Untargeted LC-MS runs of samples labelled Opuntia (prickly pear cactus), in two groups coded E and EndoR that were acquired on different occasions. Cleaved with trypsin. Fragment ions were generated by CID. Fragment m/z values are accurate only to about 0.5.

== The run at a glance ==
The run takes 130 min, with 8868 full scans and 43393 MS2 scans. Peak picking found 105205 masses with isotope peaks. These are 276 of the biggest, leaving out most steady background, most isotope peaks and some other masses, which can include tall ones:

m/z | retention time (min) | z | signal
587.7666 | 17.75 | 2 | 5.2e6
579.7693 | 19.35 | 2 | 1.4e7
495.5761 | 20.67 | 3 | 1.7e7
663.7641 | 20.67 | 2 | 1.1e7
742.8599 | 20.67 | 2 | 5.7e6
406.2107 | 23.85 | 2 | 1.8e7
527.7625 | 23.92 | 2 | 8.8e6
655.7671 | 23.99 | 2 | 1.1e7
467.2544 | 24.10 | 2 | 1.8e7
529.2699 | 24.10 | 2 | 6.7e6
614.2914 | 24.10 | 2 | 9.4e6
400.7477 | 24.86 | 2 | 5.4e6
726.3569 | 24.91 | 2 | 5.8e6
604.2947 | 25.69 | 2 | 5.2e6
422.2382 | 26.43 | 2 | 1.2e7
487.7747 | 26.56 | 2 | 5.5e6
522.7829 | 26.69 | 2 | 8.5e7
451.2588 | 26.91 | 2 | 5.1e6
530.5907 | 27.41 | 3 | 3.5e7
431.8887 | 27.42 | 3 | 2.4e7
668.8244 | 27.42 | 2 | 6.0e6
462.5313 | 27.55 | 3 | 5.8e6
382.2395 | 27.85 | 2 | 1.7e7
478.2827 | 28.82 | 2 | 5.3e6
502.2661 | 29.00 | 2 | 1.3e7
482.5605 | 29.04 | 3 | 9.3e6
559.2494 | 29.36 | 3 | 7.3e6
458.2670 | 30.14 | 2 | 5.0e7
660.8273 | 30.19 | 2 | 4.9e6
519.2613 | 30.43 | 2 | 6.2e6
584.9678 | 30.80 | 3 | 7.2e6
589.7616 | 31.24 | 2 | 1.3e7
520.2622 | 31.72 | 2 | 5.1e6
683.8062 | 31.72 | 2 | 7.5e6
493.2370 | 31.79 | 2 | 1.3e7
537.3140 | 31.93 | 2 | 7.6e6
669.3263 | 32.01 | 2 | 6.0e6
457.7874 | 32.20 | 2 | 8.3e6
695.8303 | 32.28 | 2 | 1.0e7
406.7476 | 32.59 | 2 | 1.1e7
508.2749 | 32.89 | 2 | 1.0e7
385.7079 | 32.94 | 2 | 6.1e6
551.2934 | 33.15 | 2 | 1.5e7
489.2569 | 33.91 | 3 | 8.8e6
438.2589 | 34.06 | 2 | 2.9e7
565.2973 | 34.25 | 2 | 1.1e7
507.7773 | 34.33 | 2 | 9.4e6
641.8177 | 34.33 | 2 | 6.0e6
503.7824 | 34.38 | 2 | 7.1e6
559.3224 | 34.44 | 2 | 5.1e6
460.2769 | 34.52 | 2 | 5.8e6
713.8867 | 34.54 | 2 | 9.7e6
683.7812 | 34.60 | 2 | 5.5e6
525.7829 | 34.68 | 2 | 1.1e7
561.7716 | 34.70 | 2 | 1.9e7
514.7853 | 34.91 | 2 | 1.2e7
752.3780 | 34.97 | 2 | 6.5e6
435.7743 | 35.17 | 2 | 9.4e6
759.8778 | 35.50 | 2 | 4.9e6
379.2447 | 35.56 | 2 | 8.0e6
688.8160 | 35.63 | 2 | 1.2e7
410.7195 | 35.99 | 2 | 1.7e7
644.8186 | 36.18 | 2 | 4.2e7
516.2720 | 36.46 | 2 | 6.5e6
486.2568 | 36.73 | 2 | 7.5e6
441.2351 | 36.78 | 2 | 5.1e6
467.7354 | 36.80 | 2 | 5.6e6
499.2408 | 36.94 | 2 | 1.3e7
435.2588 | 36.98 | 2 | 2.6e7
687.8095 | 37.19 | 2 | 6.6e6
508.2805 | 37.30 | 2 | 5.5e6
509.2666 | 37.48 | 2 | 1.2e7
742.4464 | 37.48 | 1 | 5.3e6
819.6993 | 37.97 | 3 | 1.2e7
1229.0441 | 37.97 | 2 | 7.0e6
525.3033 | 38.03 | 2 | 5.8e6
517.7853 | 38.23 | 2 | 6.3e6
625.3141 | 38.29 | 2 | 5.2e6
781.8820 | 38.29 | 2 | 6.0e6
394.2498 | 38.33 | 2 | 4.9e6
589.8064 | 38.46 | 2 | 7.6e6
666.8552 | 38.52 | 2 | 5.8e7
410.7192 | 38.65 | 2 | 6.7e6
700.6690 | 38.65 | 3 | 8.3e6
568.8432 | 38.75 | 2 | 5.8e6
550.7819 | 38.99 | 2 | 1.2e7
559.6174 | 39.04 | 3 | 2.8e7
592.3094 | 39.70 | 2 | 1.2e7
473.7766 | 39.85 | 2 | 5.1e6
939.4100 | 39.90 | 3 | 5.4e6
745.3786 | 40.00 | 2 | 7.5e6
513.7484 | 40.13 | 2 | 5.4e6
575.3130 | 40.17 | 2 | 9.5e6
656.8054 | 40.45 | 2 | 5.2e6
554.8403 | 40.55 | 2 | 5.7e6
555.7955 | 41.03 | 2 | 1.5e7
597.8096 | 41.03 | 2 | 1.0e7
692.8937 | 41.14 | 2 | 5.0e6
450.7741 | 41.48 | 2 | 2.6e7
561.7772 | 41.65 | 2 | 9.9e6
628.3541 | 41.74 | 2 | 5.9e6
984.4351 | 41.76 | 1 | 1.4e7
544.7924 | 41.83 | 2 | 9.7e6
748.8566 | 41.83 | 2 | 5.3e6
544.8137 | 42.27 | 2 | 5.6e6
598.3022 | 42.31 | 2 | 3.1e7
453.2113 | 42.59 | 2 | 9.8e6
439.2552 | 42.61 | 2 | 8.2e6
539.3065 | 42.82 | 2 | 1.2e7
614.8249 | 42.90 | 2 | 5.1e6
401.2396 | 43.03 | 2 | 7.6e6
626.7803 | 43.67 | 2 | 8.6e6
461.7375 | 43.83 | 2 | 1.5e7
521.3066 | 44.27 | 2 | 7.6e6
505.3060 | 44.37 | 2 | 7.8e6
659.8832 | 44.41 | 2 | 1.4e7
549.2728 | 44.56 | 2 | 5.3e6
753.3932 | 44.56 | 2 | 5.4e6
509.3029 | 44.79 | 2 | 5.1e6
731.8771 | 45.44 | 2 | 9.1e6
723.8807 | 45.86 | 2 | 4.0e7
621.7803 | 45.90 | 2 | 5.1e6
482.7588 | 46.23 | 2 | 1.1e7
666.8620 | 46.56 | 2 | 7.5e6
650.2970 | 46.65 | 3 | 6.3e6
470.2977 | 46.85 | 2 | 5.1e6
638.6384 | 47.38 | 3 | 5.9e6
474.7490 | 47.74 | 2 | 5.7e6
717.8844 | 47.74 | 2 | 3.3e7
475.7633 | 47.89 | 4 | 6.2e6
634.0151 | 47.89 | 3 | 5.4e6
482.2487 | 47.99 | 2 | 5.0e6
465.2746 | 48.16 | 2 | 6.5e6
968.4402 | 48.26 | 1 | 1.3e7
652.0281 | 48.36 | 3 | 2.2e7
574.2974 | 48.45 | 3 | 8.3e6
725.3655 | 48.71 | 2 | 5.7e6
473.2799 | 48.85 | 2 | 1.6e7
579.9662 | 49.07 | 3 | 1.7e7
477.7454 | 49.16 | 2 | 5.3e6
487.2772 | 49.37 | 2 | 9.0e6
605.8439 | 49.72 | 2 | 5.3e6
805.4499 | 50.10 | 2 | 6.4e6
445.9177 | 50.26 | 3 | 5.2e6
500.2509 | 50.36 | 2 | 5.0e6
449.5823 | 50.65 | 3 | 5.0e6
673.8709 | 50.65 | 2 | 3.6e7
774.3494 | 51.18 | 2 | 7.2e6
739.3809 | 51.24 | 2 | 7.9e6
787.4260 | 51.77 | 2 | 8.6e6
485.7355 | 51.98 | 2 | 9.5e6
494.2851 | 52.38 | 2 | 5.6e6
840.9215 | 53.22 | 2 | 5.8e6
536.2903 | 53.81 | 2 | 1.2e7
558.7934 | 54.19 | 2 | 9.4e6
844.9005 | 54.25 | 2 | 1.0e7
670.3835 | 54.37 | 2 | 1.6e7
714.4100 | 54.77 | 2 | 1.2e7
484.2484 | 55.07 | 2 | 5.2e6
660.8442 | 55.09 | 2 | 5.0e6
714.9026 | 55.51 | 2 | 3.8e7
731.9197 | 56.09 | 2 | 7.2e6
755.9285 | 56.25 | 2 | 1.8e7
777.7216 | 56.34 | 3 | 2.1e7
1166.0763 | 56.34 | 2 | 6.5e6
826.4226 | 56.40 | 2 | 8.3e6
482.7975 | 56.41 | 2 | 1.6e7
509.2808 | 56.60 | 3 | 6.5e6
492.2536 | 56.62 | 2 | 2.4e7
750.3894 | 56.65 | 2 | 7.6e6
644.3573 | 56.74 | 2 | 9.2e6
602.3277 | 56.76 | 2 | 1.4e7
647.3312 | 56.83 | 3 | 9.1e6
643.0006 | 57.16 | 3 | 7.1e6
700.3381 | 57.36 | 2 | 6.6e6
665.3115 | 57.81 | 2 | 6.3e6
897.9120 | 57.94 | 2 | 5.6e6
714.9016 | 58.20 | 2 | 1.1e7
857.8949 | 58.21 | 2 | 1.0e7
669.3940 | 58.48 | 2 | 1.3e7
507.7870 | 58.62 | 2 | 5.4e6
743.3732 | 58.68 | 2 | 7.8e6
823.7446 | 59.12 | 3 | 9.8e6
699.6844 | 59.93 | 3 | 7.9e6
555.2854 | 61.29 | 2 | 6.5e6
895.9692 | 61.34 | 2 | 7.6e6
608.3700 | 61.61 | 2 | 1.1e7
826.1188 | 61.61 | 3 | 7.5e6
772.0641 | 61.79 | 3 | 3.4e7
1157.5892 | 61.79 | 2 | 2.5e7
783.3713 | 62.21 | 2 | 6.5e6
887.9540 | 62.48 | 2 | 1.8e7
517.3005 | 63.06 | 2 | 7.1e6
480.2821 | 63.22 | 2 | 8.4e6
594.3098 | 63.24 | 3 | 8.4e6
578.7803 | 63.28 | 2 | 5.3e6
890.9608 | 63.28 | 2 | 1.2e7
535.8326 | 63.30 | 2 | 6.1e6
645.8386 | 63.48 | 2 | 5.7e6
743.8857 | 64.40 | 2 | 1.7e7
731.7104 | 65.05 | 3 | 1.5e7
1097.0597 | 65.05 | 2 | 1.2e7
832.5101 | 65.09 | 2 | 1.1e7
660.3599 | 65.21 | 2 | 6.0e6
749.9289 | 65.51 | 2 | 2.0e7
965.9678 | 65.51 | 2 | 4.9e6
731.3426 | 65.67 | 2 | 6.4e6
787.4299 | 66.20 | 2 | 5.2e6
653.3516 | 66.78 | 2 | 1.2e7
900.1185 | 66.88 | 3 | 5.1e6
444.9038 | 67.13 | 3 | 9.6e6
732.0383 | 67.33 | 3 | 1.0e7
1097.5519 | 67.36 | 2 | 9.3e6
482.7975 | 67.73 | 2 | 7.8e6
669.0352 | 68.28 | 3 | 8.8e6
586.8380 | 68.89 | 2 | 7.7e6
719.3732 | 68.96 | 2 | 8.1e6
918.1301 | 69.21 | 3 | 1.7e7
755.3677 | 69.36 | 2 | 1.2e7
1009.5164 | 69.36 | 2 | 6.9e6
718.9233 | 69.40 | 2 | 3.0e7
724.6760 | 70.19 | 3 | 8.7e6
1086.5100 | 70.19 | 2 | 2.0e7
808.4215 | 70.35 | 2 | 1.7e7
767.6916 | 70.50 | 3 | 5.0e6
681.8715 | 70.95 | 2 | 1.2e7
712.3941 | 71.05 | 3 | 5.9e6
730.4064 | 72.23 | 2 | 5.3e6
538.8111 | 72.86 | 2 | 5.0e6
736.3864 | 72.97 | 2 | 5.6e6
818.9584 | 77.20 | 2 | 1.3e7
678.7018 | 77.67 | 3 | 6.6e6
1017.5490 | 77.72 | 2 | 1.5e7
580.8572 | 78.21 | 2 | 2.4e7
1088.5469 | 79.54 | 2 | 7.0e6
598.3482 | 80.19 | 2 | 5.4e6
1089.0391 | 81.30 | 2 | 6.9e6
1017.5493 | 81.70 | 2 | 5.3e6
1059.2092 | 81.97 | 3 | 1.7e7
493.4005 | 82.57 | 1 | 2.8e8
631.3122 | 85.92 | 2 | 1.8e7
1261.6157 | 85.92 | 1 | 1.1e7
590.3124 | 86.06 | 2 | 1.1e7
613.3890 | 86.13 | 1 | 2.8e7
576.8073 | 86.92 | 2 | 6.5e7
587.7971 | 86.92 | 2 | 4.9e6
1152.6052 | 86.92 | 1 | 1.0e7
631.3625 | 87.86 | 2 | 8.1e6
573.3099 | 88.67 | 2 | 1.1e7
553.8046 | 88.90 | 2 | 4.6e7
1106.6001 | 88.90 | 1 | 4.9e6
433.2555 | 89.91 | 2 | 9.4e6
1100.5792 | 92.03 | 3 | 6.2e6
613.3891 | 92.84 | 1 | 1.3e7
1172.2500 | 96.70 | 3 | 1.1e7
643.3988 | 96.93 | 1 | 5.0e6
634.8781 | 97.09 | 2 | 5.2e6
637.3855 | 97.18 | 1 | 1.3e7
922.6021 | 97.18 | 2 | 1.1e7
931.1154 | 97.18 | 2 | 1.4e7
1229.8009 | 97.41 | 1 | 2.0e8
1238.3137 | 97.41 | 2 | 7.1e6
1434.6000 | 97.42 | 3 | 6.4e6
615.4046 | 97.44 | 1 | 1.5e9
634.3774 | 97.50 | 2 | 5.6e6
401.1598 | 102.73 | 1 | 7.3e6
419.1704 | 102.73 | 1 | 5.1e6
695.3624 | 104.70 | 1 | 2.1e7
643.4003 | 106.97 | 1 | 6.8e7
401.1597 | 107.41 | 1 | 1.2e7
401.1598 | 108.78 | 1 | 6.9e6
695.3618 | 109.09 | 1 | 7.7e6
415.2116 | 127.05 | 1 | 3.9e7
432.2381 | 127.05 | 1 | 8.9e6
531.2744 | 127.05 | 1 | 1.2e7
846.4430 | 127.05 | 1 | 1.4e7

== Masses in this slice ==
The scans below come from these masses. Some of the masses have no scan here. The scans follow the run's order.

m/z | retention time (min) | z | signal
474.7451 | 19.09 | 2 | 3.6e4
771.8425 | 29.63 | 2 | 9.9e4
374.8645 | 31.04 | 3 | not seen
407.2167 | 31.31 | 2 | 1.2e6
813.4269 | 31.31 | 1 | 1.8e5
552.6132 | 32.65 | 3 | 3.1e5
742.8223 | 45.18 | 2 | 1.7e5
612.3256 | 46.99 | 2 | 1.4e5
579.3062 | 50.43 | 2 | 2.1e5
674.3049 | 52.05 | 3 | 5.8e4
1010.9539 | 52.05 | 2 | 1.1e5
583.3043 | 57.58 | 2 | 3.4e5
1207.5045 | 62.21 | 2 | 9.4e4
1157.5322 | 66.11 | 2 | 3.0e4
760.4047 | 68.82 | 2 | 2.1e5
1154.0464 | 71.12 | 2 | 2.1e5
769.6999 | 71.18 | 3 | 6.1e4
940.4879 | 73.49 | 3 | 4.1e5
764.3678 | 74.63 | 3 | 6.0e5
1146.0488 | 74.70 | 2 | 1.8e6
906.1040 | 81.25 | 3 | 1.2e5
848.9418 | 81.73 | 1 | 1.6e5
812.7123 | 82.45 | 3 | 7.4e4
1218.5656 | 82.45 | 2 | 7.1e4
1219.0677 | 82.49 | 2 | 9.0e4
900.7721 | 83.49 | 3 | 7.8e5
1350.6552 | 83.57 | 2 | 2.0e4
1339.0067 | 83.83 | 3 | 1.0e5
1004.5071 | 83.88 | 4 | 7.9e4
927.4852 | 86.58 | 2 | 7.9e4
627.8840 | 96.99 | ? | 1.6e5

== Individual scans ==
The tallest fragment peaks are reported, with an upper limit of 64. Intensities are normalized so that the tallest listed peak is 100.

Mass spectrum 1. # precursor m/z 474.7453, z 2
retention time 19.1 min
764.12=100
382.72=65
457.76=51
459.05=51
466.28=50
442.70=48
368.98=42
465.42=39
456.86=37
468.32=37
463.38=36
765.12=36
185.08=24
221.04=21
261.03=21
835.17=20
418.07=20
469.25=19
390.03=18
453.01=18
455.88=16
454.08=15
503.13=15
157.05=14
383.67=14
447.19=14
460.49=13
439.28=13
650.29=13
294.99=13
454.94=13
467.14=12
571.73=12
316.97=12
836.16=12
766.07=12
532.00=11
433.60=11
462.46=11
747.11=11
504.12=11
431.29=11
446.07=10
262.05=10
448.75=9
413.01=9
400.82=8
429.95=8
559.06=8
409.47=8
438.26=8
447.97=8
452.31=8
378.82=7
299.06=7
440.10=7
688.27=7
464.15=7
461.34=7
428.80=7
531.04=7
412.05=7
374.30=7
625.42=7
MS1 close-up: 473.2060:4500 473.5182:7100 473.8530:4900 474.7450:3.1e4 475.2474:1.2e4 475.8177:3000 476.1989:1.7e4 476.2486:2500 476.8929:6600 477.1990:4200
Proposed peptide: IANM(ox)IEGGK (99%)
Ion assignments:
261.03,y3
390.03,y4
503.13,y5
650.29,y6
764.12,y7
382.72,y7^2
835.17,y8
185.08,b2
299.06,b3
446.07,b4
559.06,b5
688.27,b6
157.05,a2
418.07,y8^2 or a4
465.42,parent-H2O^2
765.12,y7 13C
836.16,y8 13C

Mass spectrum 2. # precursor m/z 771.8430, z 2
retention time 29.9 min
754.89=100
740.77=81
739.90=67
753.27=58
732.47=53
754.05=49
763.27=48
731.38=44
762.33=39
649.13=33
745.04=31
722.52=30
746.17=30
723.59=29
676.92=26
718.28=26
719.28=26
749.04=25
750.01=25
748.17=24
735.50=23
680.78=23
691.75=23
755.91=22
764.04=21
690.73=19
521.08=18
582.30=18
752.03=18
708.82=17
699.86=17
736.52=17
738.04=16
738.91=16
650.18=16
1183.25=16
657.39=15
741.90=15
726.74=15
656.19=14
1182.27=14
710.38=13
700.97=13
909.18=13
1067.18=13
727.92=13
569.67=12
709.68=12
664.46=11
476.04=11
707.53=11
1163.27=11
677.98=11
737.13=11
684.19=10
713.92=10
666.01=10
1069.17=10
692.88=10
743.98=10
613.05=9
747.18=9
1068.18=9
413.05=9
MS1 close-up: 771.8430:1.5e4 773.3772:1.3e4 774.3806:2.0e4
Proposed peptide: SGSENGTM(ox)IENM(ox)IK (80%)
Ion assignments:
521.08,y4
699.86,y12^2

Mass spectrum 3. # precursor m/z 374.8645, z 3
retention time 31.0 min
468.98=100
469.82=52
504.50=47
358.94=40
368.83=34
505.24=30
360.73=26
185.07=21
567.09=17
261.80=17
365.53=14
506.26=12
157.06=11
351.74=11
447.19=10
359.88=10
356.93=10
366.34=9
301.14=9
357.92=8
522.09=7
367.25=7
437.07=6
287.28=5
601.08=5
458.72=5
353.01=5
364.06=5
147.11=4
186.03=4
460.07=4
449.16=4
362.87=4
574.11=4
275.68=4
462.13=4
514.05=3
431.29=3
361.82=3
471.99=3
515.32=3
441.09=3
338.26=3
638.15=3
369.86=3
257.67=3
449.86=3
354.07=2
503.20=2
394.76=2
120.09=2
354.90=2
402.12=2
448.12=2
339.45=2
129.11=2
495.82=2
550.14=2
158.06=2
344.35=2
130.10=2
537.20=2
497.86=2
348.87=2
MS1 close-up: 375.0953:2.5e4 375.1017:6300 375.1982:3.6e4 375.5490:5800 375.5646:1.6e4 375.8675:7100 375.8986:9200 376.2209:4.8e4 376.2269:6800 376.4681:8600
Proposed peptide: LREDSFLDK (60%)
Ion assignments:
522.09,y4
505.24,y8^2
514.05,b4
601.08,b5
301.14,b5^2
356.93,y3-H2O
365.53,b6-H2O^2
261.80,y4^2 or y2
368.83,parent-H2O^3

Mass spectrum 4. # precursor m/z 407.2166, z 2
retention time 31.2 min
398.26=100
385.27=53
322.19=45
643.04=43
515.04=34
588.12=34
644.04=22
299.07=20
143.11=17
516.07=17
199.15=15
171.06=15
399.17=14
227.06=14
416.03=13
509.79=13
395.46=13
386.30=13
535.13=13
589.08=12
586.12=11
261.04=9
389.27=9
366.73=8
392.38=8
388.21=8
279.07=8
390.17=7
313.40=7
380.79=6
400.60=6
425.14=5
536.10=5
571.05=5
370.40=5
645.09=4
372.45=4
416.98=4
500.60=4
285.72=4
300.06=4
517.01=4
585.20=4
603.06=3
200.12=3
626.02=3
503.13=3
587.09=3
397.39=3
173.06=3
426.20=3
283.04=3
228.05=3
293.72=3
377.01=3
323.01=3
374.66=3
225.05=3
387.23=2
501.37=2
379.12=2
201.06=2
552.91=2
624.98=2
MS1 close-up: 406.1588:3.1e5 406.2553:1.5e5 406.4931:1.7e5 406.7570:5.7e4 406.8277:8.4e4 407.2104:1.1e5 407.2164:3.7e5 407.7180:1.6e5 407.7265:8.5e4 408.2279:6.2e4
Proposed peptide: GLQVHPY (98%)
Ion assignments:
279.07,y2
416.03,y3
515.04,y4
643.04,y5
322.19,y5^2
171.06,b2
299.07,b3
535.13,b5
261.04,y2-H2O
143.11,a2
398.26,parent-H2O^2
416.98,y3 13C
536.10,b5 13C
644.04,y5 13C

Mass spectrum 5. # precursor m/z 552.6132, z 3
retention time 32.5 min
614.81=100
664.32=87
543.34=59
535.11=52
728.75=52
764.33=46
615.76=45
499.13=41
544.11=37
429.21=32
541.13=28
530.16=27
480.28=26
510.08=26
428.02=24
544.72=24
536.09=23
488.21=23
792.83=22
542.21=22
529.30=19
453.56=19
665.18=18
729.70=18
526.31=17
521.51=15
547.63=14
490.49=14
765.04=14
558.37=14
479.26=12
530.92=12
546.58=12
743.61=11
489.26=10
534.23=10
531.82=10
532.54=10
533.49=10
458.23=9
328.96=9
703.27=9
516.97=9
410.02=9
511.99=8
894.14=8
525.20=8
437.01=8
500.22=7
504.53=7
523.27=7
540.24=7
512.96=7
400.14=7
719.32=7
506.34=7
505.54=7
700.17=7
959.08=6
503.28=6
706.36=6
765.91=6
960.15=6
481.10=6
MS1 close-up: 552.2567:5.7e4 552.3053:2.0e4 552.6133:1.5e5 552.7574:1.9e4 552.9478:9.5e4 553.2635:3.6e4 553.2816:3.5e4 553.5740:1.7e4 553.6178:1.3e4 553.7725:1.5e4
Proposed peptide: AGAEVIGVSGDTVESHK (99%)
Ion assignments:
700.17,y6
437.01,y8^2
480.28,y9^2
530.16,y10^2
558.37,y11^2
614.81,y12^2
664.32,y13^2
728.75,y14^2
764.33,y15^2
510.08,y15^3
792.83,y16^2
328.96,b4
541.13,b6
529.30,b12^2 or y16^3

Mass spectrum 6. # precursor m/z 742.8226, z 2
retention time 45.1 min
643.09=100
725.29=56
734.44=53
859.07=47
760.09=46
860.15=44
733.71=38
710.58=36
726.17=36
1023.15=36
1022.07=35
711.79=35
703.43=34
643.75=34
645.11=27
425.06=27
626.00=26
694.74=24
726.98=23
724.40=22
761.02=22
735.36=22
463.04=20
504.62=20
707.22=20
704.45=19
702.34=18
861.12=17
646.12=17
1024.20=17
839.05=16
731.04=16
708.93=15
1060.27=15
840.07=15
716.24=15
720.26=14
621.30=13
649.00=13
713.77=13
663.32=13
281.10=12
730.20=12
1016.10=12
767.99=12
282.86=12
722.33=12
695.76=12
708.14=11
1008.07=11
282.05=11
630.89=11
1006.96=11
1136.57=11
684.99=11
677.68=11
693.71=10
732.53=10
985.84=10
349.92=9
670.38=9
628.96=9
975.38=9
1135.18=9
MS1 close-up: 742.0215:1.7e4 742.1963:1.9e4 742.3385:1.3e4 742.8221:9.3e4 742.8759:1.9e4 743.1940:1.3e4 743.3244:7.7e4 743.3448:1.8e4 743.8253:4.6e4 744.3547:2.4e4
Proposed peptide: M(ox)SDLYVDGYSYR (99%)
Ion assignments:
425.06,y3
645.11,y5
760.09,y6
859.07,y7
1022.07,y8
1135.18,y9
349.92,b3
463.04,b4
626.00,b5
725.29,b6
1060.27,b9
733.71,parent-H2O^2
734.44,parent-NH3^2
761.02,y6 13C

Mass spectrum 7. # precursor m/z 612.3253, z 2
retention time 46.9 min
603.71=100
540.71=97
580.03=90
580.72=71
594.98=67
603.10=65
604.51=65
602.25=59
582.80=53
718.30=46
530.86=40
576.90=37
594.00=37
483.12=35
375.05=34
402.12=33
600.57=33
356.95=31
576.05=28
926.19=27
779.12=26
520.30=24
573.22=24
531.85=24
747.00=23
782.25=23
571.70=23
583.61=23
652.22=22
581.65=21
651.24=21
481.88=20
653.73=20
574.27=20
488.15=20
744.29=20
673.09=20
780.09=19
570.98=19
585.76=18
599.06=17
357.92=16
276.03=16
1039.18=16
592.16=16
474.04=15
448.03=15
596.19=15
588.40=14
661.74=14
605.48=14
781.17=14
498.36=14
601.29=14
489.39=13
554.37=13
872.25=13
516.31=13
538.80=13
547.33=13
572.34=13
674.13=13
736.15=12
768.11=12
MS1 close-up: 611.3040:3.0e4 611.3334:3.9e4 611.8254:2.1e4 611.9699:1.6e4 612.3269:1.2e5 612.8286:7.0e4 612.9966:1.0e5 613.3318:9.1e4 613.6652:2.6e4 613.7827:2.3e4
Proposed peptide: PSLM(ox)QYIVTR (99%)
Ion assignments:
276.03,y2
375.05,y3
488.15,y4
651.24,y5
779.12,y6
926.19,y7
1039.18,y8
520.30,y8^2
573.22,b5
736.15,b6
603.10,parent-H2O^2

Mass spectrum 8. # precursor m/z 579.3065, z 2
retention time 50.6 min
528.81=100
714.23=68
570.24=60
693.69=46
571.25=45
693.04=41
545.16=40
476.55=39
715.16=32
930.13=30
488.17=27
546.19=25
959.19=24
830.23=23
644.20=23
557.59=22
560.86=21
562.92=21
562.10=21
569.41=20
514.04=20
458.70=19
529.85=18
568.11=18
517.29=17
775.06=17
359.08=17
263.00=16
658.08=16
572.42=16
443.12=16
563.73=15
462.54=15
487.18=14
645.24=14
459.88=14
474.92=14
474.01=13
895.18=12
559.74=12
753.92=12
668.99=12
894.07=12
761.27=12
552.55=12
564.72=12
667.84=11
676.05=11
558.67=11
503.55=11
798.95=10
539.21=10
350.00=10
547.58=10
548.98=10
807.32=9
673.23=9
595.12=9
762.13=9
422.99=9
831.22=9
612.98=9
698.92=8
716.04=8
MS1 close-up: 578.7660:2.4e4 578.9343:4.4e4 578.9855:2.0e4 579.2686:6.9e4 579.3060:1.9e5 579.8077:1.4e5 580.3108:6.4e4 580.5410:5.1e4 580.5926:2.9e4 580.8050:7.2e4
Proposed peptide: TPEDAVADVLK (99%)
Ion assignments:
359.08,y3
474.01,y4
545.16,y5
644.20,y6
830.23,y8
959.19,y9
528.81,y10^2
443.12,b4
514.04,b5
595.12,b6-H2O
570.24,parent-H2O^2
831.22,y8 13C

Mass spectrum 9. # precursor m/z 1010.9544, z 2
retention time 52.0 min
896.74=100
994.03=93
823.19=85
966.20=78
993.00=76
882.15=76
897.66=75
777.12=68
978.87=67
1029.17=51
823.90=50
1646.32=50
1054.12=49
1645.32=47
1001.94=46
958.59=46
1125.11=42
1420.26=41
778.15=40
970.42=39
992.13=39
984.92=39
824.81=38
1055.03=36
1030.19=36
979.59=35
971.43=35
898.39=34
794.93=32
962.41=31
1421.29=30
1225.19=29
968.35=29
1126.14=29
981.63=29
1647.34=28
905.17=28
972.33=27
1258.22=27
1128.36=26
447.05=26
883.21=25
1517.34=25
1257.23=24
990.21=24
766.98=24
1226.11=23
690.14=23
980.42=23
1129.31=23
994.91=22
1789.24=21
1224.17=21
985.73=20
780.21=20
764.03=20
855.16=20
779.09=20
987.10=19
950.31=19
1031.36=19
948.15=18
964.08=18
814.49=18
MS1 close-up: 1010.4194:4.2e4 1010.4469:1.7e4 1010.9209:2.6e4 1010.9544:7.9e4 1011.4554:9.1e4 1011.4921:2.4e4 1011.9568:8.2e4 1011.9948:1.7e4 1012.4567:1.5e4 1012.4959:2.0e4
Proposed peptide: VEM(ox)PGAYEVFSSEM(ox)TVGR (90%)
Ion assignments:
794.93,y7
882.15,y8
1029.17,y9
1128.36,y10
1257.23,y11
1420.26,y12
1645.32,y15
823.19,y15^2
896.74,y16^2
764.03,b7
992.13,b9
690.14,y6-H2O
1001.94,parent-H2O^2
883.21,y8 13C
1030.19,y9 13C
1129.31,y10 13C
1421.29,y12 13C
1646.32,y15 13C

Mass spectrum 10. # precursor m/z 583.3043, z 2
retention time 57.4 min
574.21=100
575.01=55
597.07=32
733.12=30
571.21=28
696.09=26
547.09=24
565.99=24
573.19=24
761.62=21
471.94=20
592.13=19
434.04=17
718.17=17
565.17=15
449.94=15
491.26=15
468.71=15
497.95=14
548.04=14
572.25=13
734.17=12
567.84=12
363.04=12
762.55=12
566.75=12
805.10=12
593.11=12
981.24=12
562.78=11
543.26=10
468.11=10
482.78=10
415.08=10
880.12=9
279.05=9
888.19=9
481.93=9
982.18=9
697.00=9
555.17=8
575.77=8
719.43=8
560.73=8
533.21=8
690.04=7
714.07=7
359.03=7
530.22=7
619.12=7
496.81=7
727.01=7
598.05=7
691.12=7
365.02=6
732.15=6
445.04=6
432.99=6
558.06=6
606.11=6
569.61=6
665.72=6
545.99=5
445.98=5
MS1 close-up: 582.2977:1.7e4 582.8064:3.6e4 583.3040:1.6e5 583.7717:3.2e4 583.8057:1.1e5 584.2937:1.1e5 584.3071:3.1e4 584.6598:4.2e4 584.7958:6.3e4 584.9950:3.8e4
Proposed peptide: IATFWIDSGR (99%)
Ion assignments:
434.04,y4
547.09,y5
733.12,y6
880.12,y7
981.24,y8
491.26,y8^2
432.99,b4
619.12,b5
732.15,b6
530.22,y5-NH3
415.08,b4-H2O
574.21,parent-H2O^2
734.17,y6 13C
982.18,y8 13C

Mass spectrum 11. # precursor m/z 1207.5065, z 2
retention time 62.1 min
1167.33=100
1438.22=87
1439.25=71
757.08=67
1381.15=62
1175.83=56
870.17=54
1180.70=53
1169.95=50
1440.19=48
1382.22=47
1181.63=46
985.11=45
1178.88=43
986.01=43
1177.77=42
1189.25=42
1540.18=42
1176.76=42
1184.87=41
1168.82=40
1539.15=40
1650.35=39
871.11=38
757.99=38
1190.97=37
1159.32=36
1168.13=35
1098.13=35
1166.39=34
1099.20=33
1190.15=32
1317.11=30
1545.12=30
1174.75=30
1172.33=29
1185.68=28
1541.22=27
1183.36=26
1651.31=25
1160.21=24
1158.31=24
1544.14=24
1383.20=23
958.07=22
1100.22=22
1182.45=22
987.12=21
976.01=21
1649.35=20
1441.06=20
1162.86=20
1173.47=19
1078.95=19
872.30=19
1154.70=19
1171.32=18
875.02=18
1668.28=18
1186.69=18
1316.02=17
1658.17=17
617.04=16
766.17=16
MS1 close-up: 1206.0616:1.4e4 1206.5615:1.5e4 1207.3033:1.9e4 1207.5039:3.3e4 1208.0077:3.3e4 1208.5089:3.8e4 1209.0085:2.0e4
Proposed peptide: WADEDEETGPADLDLGGM(ox)DFSK (90%)
Ion assignments:
757.08,y7
870.17,y8
985.11,y9
1098.13,y10
1381.15,y13
1438.22,y14
1668.28,y16
1078.95,y20^2
617.04,b5
875.02,b7
976.01,b8
1316.02,b12
1544.14,b14
958.07,b8-H2O
757.99,y7 13C
871.11,y8 13C
1382.22,y13 13C
1439.25,y14 13C

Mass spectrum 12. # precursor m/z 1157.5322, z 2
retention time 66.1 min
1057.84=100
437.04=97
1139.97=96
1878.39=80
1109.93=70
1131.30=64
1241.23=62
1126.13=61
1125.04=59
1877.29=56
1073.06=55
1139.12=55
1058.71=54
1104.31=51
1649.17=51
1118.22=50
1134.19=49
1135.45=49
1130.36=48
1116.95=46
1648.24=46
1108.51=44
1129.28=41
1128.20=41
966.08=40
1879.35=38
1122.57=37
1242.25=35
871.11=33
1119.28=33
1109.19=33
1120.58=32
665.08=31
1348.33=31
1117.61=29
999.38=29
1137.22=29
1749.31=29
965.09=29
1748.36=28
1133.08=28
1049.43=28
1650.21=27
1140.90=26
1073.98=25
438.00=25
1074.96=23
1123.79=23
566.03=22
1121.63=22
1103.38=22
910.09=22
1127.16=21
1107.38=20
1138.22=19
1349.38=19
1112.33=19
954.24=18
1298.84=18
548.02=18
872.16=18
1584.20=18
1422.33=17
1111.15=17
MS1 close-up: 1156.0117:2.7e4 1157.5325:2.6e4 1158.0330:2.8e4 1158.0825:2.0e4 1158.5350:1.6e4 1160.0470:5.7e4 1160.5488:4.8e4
Proposed peptide: AYHEQLSVAEITTSAFEPSSM(ox) (75%)
Ion assignments:
437.04,y4
566.03,y5
871.11,y8
1073.06,y10
999.38,b9
1128.20,b10
1241.23,b11
1748.36,b16
548.02,y5-H2O
954.24,y9-H2O
910.09,b8-H2O
438.00,y4 13C
872.16,y8 13C
1073.98,y10 13C
1242.25,b11 13C
1749.31,b16 13C

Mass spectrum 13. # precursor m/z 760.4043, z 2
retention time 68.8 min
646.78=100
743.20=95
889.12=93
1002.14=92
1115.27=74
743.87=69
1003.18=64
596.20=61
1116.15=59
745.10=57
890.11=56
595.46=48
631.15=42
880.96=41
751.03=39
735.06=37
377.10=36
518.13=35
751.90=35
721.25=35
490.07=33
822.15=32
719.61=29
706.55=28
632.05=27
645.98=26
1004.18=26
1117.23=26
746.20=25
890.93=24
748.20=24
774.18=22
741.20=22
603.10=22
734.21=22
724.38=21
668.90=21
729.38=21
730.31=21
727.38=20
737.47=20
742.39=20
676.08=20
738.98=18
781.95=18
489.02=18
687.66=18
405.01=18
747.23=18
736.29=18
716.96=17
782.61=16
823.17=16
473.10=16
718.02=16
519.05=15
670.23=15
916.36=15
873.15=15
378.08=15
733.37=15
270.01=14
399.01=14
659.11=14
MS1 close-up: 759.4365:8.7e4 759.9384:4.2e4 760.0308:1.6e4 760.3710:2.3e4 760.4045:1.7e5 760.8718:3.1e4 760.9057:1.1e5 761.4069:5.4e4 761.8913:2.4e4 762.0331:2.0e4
Proposed peptide: FSGILIDDGLNLDK (90%)
Ion assignments:
489.02,y4
659.11,y6
774.18,y7
889.12,y8
1002.14,y9
1115.27,y10
405.01,b4
518.13,b5
631.15,b6
603.10,a6
751.03,parent-H2O^2
519.05,b5 13C
890.11,y8 13C
1003.18,y9 13C
1116.15,y10 13C

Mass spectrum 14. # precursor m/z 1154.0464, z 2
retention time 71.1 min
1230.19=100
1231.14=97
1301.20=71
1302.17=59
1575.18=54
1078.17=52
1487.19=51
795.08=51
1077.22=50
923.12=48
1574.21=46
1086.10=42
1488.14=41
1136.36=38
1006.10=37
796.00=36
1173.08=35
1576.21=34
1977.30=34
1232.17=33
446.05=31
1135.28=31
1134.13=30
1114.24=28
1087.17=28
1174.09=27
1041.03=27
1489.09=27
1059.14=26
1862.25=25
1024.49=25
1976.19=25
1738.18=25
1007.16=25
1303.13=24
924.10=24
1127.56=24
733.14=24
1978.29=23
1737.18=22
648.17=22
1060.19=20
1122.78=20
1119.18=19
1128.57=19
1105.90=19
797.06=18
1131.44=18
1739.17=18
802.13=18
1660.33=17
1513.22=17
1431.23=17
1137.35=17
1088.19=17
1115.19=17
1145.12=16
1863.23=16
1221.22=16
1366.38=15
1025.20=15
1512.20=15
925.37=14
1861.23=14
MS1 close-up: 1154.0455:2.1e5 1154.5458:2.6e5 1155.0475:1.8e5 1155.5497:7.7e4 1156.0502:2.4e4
Proposed peptide: LITELYSGEAGSYQFW(ox)DPSK (90%)
Ion assignments:
446.05,y4
648.17,y5
795.08,y6
923.12,y7
1086.10,y8
1173.08,y9
1230.19,y10
1301.20,y11
1487.19,y13
1574.21,y14
1041.03,y18^2
733.14,b6
1006.10,b9
1077.22,b10
1134.13,b11
1221.22,b12
802.13,b7-H2O
1059.14,b10-H2O
1366.38,b13-H2O
924.10,y7 13C
1007.16,b9 13C
1060.19,b10-H2O 13C
1087.17,y8 13C
1174.09,y9 13C
1231.14,y10 13C
1302.17,y11 13C
1488.14,y13 13C
1575.18,y14 13C

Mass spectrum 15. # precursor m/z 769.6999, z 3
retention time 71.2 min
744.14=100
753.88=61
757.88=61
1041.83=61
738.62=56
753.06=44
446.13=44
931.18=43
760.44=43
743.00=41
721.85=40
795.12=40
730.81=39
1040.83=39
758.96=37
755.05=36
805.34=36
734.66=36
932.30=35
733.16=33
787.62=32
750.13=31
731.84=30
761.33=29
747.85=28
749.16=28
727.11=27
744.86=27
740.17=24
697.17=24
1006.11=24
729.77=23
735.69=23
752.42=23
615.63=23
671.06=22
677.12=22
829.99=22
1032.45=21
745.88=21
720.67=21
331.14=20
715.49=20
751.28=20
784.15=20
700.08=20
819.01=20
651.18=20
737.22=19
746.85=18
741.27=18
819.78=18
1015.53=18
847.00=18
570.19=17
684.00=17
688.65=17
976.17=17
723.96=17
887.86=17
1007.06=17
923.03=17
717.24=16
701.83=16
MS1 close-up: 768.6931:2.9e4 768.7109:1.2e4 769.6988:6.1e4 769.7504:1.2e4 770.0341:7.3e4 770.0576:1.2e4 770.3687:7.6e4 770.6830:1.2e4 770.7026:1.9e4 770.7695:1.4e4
Same neutral mass as scan 14, at another charge and at about the same time. Recurring here: that scan's b6, y4, y6 and y18^2.
Proposed peptide: LITELYSGEAGSYQFW(ox)DPSK (75%)
Ion assignments:
331.14,y3
446.13,y4
795.12,y6
615.63,y10^2
651.18,y11^2
744.14,y13^2
787.62,y14^2
1040.83,y18^2
570.19,b5
733.16,b6
931.18,b16^2
747.85,b14-H2O^2

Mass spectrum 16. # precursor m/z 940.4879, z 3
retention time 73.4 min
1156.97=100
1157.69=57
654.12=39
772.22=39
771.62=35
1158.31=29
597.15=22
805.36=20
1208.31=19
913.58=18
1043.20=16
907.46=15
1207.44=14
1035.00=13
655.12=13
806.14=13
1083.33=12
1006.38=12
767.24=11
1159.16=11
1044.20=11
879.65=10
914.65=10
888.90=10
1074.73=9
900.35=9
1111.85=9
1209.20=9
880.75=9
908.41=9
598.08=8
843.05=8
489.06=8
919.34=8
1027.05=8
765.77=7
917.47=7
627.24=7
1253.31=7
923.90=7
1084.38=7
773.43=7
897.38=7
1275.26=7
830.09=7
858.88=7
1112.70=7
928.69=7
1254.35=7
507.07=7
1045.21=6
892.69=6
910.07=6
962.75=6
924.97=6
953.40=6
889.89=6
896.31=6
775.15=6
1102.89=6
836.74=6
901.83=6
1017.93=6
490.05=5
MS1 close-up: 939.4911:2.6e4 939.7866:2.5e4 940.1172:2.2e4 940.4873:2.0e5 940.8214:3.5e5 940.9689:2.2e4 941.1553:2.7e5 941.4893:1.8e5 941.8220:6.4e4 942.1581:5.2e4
Proposed peptide: EYLTPM(ox)GPTPLHVNPIFEIGPVEPR (99%)
Ion assignments:
597.15,y5
654.12,y6
767.24,y7
896.31,y8
1043.20,y9
627.24,y11^2
858.88,y15^2
907.46,y16^2
1035.00,y19^2
1156.97,y21^2
772.22,y21^3
1207.44,y22^2
805.36,y22^3
507.07,b4
888.90,b16^2
1083.33,b19^2
1111.85,b20^2
489.06,b4-H2O
1006.38,b9 or y18^2
598.08,y5 13C
655.12,y6 13C
1044.20,y9 13C

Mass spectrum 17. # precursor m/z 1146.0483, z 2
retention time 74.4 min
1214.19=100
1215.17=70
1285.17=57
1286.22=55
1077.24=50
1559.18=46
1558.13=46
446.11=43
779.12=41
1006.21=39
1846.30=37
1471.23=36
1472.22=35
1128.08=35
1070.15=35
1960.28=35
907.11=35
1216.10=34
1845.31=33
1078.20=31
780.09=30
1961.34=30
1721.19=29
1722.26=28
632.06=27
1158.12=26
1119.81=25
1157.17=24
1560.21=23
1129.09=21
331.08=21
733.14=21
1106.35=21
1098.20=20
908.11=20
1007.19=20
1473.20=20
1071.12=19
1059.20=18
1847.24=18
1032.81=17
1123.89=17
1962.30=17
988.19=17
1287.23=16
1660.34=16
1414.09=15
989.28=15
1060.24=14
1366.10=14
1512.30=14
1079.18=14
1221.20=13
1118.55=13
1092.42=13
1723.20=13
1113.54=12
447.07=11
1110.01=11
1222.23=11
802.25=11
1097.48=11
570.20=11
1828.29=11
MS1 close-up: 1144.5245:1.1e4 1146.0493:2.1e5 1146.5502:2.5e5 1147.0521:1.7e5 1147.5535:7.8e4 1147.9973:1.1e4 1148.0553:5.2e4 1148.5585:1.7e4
Against scan 14, this peptide measures about 16.00 Da lighter. Shared peaks include scan 14's b6, b9, b10, b12 and y4. Moved by the same mass: that scan's y5 to 632.06, y6 to 779.12, y7 to 907.11, y8 to 1070.15, y9 to 1157.17.
Proposed peptide: LITELYSGEAGSYQFWDPSK (99%)
Ion assignments:
331.08,y3
446.11,y4
632.06,y5
779.12,y6
907.11,y7
1070.15,y8
1157.17,y9
1214.19,y10
1285.17,y11
1471.23,y13
1032.81,y18^2
570.20,b5
733.14,b6
1006.21,b9
1077.24,b10
1221.20,b12
1512.30,b14
802.25,b7-H2O
988.19,b9-H2O
1059.20,b10-H2O
1106.35,a11
447.07,y4 13C
908.11,y7 13C
1007.19,b9 13C
1060.24,b10-H2O 13C
1071.12,y8 13C
1078.20,b10 13C
1215.17,y10 13C
1222.23,b12 13C
1286.22,y11 13C
1472.22,y13 13C

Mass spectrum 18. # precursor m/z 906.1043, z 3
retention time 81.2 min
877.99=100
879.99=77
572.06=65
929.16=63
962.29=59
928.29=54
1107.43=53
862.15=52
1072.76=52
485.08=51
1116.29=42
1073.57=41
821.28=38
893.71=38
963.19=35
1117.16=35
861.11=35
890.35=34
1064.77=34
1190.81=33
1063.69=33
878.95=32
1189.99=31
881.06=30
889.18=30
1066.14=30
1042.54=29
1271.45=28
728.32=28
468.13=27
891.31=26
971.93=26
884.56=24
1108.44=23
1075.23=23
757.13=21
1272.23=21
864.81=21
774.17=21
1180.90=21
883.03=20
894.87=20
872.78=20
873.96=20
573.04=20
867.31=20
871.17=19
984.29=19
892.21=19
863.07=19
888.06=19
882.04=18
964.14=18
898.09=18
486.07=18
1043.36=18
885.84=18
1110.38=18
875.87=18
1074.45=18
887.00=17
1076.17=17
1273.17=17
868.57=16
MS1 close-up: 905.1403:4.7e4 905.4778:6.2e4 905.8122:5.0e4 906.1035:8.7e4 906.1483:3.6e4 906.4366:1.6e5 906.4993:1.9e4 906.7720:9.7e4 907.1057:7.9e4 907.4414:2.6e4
Proposed peptide: DYKEPPPAPLFEAGELTSW(ox)SFYR (90%)
Ion assignments:
485.08,y3
572.06,y4
774.17,y5
962.29,y7
1075.23,y8
1042.54,y18^2
898.09,b8
728.32,b13^2
821.28,b15^2
877.99,b16^2
928.29,b17^2
971.93,b18^2
1072.76,b19^2
1116.29,b20^2
1189.99,b21^2
1271.45,b22^2
468.13,y3-NH3
1180.90,b21-H2O^2
757.13,y5-NH3 or b14^2
861.11,y6 or y14^2
486.07,y3 13C
573.04,y4 13C
963.19,y7 13C
1076.17,y8 13C

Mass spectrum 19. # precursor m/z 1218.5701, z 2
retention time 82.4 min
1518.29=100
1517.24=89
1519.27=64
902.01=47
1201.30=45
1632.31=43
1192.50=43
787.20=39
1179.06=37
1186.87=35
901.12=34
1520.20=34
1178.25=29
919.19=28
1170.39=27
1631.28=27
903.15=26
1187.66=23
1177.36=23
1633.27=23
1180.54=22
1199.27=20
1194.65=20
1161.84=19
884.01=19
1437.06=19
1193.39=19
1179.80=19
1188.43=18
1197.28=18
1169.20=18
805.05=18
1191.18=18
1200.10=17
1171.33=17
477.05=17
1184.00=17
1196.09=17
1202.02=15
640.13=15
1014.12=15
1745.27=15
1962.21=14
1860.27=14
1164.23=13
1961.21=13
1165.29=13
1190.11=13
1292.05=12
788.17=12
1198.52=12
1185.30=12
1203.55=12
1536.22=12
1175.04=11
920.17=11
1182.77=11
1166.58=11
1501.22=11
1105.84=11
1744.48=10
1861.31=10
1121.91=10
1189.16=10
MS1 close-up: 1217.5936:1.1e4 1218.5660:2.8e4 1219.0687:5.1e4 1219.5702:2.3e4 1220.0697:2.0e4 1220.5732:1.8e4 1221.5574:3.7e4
Proposed peptide: SM(ox)QLTDLNPQDYLNFYC(cam)LGK (99%)
Ion assignments:
477.05,y4
640.13,y5
787.20,y6
901.12,y7
1014.12,y8
1177.36,y9
1517.24,y12
1744.48,y14
1175.04,y19^2
805.05,b7
919.19,b8
902.01,b8-NH3
1631.28,y13 or b14-H2O
903.15,b8-NH3 13C
920.17,b8 13C

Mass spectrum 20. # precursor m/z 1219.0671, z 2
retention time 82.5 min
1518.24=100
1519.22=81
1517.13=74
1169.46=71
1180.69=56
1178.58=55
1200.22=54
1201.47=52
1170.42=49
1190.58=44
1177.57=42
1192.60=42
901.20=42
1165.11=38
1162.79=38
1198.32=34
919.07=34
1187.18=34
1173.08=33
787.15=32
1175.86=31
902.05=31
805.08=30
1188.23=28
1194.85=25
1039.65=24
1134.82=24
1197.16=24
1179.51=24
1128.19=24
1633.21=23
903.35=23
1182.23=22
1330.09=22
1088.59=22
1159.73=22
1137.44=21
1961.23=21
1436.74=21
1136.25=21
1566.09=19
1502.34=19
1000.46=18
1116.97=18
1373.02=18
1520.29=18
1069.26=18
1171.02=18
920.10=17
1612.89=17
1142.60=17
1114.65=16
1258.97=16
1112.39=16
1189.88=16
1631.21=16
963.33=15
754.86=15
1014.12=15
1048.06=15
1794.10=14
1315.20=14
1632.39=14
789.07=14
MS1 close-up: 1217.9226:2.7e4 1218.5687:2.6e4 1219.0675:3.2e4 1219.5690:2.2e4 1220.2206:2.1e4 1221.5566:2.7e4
Proposed peptide: SM(ox)QLTDLNPQDYLNFYC(cam)LGK selected as M+1 (70%)
Ion assignments:
787.15,y6
901.20,y7
1014.12,y8
1177.57,y9
805.08,b7
919.07,b8
902.05,y7 13C
920.10,b8 13C

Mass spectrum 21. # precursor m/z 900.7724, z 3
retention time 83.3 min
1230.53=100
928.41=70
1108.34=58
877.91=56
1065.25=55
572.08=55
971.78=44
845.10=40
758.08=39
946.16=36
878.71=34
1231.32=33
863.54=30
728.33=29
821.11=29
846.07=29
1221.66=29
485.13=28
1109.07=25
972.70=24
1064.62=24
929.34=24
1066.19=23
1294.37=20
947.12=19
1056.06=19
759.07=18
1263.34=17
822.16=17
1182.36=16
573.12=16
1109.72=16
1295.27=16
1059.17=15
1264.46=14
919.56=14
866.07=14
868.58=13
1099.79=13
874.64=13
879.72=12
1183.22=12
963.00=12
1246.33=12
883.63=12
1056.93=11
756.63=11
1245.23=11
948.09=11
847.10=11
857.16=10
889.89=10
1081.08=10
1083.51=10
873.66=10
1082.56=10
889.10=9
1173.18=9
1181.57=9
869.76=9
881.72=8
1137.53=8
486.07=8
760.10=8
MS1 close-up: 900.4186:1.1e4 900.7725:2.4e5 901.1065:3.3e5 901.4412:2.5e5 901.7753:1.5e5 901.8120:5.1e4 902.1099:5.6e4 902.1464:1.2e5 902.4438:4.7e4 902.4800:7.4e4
Relative to scan 18, the neutral mass is about 16.00 Da lighter. Recurring here: scan 18's b13^2, b15^2, b16^2, b17^2, b18^2, y3 and y4. Shifted by that mass, divided by the ion's charge: that scan's b19^2 to 1065.25, b22^2 to 1263.34, y5 to 758.08, y7 to 946.16, y8 to 1059.17.
Proposed peptide: DYKEPPPAPLFEAGELTSWSFYR (99%)
Ion assignments:
485.13,y3
572.08,y4
758.08,y5
845.10,y6
946.16,y7
1059.17,y8
1245.23,y10
728.33,b13^2
756.63,b14^2
821.11,b15^2
877.91,b16^2
928.41,b17^2
971.78,b18^2
1065.25,b19^2
1263.34,b22^2
1108.34,b10 or b20^2
486.07,y3 13C
573.12,y4 13C
759.07,y5 13C
947.12,y7 13C

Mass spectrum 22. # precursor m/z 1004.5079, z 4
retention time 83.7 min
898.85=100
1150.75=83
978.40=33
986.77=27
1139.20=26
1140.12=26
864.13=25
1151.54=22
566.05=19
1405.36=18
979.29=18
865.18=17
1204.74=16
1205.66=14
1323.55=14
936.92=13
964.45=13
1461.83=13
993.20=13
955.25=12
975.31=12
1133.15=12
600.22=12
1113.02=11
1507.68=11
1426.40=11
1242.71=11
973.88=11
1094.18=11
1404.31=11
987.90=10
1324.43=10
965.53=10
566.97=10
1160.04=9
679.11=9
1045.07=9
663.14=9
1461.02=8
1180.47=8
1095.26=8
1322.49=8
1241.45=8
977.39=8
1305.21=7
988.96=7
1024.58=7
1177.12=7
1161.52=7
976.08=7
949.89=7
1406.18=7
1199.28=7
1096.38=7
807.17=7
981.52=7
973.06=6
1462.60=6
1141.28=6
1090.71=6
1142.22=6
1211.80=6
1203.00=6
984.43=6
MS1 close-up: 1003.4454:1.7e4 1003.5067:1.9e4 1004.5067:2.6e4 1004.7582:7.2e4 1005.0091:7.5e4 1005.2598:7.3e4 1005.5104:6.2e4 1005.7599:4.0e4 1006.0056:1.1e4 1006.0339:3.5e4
Proposed peptide: GSITQIPILTM(ox)PNDDITHPTPDLTGYITEGQIYIDR (90%)
Ion assignments:
566.05,y4
679.11,y5
807.17,y6
864.13,y7
993.20,y8
1094.18,y9
978.40,y17^2
1139.20,y30^3
600.22,b6
1024.58,b10
1461.02,b27^2
975.31,y8-H2O
566.97,y4 13C
865.18,y7 13C
1095.26,y9 13C

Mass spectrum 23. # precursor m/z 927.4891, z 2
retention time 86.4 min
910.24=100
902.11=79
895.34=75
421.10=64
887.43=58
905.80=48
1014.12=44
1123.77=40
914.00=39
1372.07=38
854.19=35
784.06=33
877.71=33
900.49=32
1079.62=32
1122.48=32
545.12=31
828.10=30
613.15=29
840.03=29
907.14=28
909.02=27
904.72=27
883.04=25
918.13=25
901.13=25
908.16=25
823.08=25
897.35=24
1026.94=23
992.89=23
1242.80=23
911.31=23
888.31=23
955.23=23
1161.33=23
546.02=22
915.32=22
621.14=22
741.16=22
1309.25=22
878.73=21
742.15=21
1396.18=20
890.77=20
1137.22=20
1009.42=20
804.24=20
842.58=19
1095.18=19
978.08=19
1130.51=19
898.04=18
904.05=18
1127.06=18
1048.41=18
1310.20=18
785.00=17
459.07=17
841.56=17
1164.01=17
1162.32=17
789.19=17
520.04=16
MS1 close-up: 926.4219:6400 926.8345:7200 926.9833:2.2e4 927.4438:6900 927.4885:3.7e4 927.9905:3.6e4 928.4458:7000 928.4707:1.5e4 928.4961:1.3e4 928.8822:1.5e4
Proposed peptide: ALFDVFFGESPVSPTLK (90%)
Ion assignments:
545.12,y5
741.16,y7
828.10,y8
1014.12,y10
1161.33,y11
840.03,b7
1309.25,b12
1396.18,b13
1095.18,b10-H2O
918.13,parent-H2O^2
1162.32,y11 13C
1310.20,b12 13C

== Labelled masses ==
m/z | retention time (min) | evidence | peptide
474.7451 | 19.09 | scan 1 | IANM(ox)IEGGK
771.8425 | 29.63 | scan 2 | SGSENGTM(ox)IENM(ox)IK (uncertain)
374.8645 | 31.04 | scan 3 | LREDSFLDK (uncertain)
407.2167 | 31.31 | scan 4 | GLQVHPY
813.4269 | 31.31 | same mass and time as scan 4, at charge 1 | GLQVHPY
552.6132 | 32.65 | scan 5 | AGAEVIGVSGDTVESHK
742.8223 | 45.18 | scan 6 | M(ox)SDLYVDGYSYR
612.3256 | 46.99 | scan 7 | PSLM(ox)QYIVTR
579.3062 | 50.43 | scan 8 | TPEDAVADVLK
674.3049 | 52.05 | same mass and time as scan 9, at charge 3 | VEM(ox)PGAYEVFSSEM(ox)TVGR
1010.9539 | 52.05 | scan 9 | VEM(ox)PGAYEVFSSEM(ox)TVGR
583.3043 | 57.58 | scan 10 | IATFWIDSGR
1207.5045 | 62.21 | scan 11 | WADEDEETGPADLDLGGM(ox)DFSK
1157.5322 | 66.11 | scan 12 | AYHEQLSVAEITTSAFEPSSM(ox) (uncertain)
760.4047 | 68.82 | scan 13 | FSGILIDDGLNLDK
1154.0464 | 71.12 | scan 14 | LITELYSGEAGSYQFW(ox)DPSK
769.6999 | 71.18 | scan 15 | LITELYSGEAGSYQFW(ox)DPSK (uncertain)
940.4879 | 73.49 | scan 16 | EYLTPM(ox)GPTPLHVNPIFEIGPVEPR
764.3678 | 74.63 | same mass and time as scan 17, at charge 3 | LITELYSGEAGSYQFWDPSK
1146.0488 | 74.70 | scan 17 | LITELYSGEAGSYQFWDPSK
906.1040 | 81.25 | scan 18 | DYKEPPPAPLFEAGELTSW(ox)SFYR
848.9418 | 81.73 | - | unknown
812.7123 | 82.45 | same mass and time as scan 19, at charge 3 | SM(ox)QLTDLNPQDYLNFYC(cam)LGK
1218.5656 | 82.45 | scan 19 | SM(ox)QLTDLNPQDYLNFYC(cam)LGK
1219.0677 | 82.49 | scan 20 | SM(ox)QLTDLNPQDYLNFYC(cam)LGK selected as M+1 (uncertain)
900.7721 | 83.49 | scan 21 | DYKEPPPAPLFEAGELTSWSFYR
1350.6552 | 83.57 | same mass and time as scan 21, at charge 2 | DYKEPPPAPLFEAGELTSWSFYR
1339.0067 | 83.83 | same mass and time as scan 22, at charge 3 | GSITQIPILTM(ox)PNDDITHPTPDLTGYITEGQIYIDR
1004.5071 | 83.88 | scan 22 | GSITQIPILTM(ox)PNDDITHPTPDLTGYITEGQIYIDR
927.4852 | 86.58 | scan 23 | ALFDVFFGESPVSPTLK
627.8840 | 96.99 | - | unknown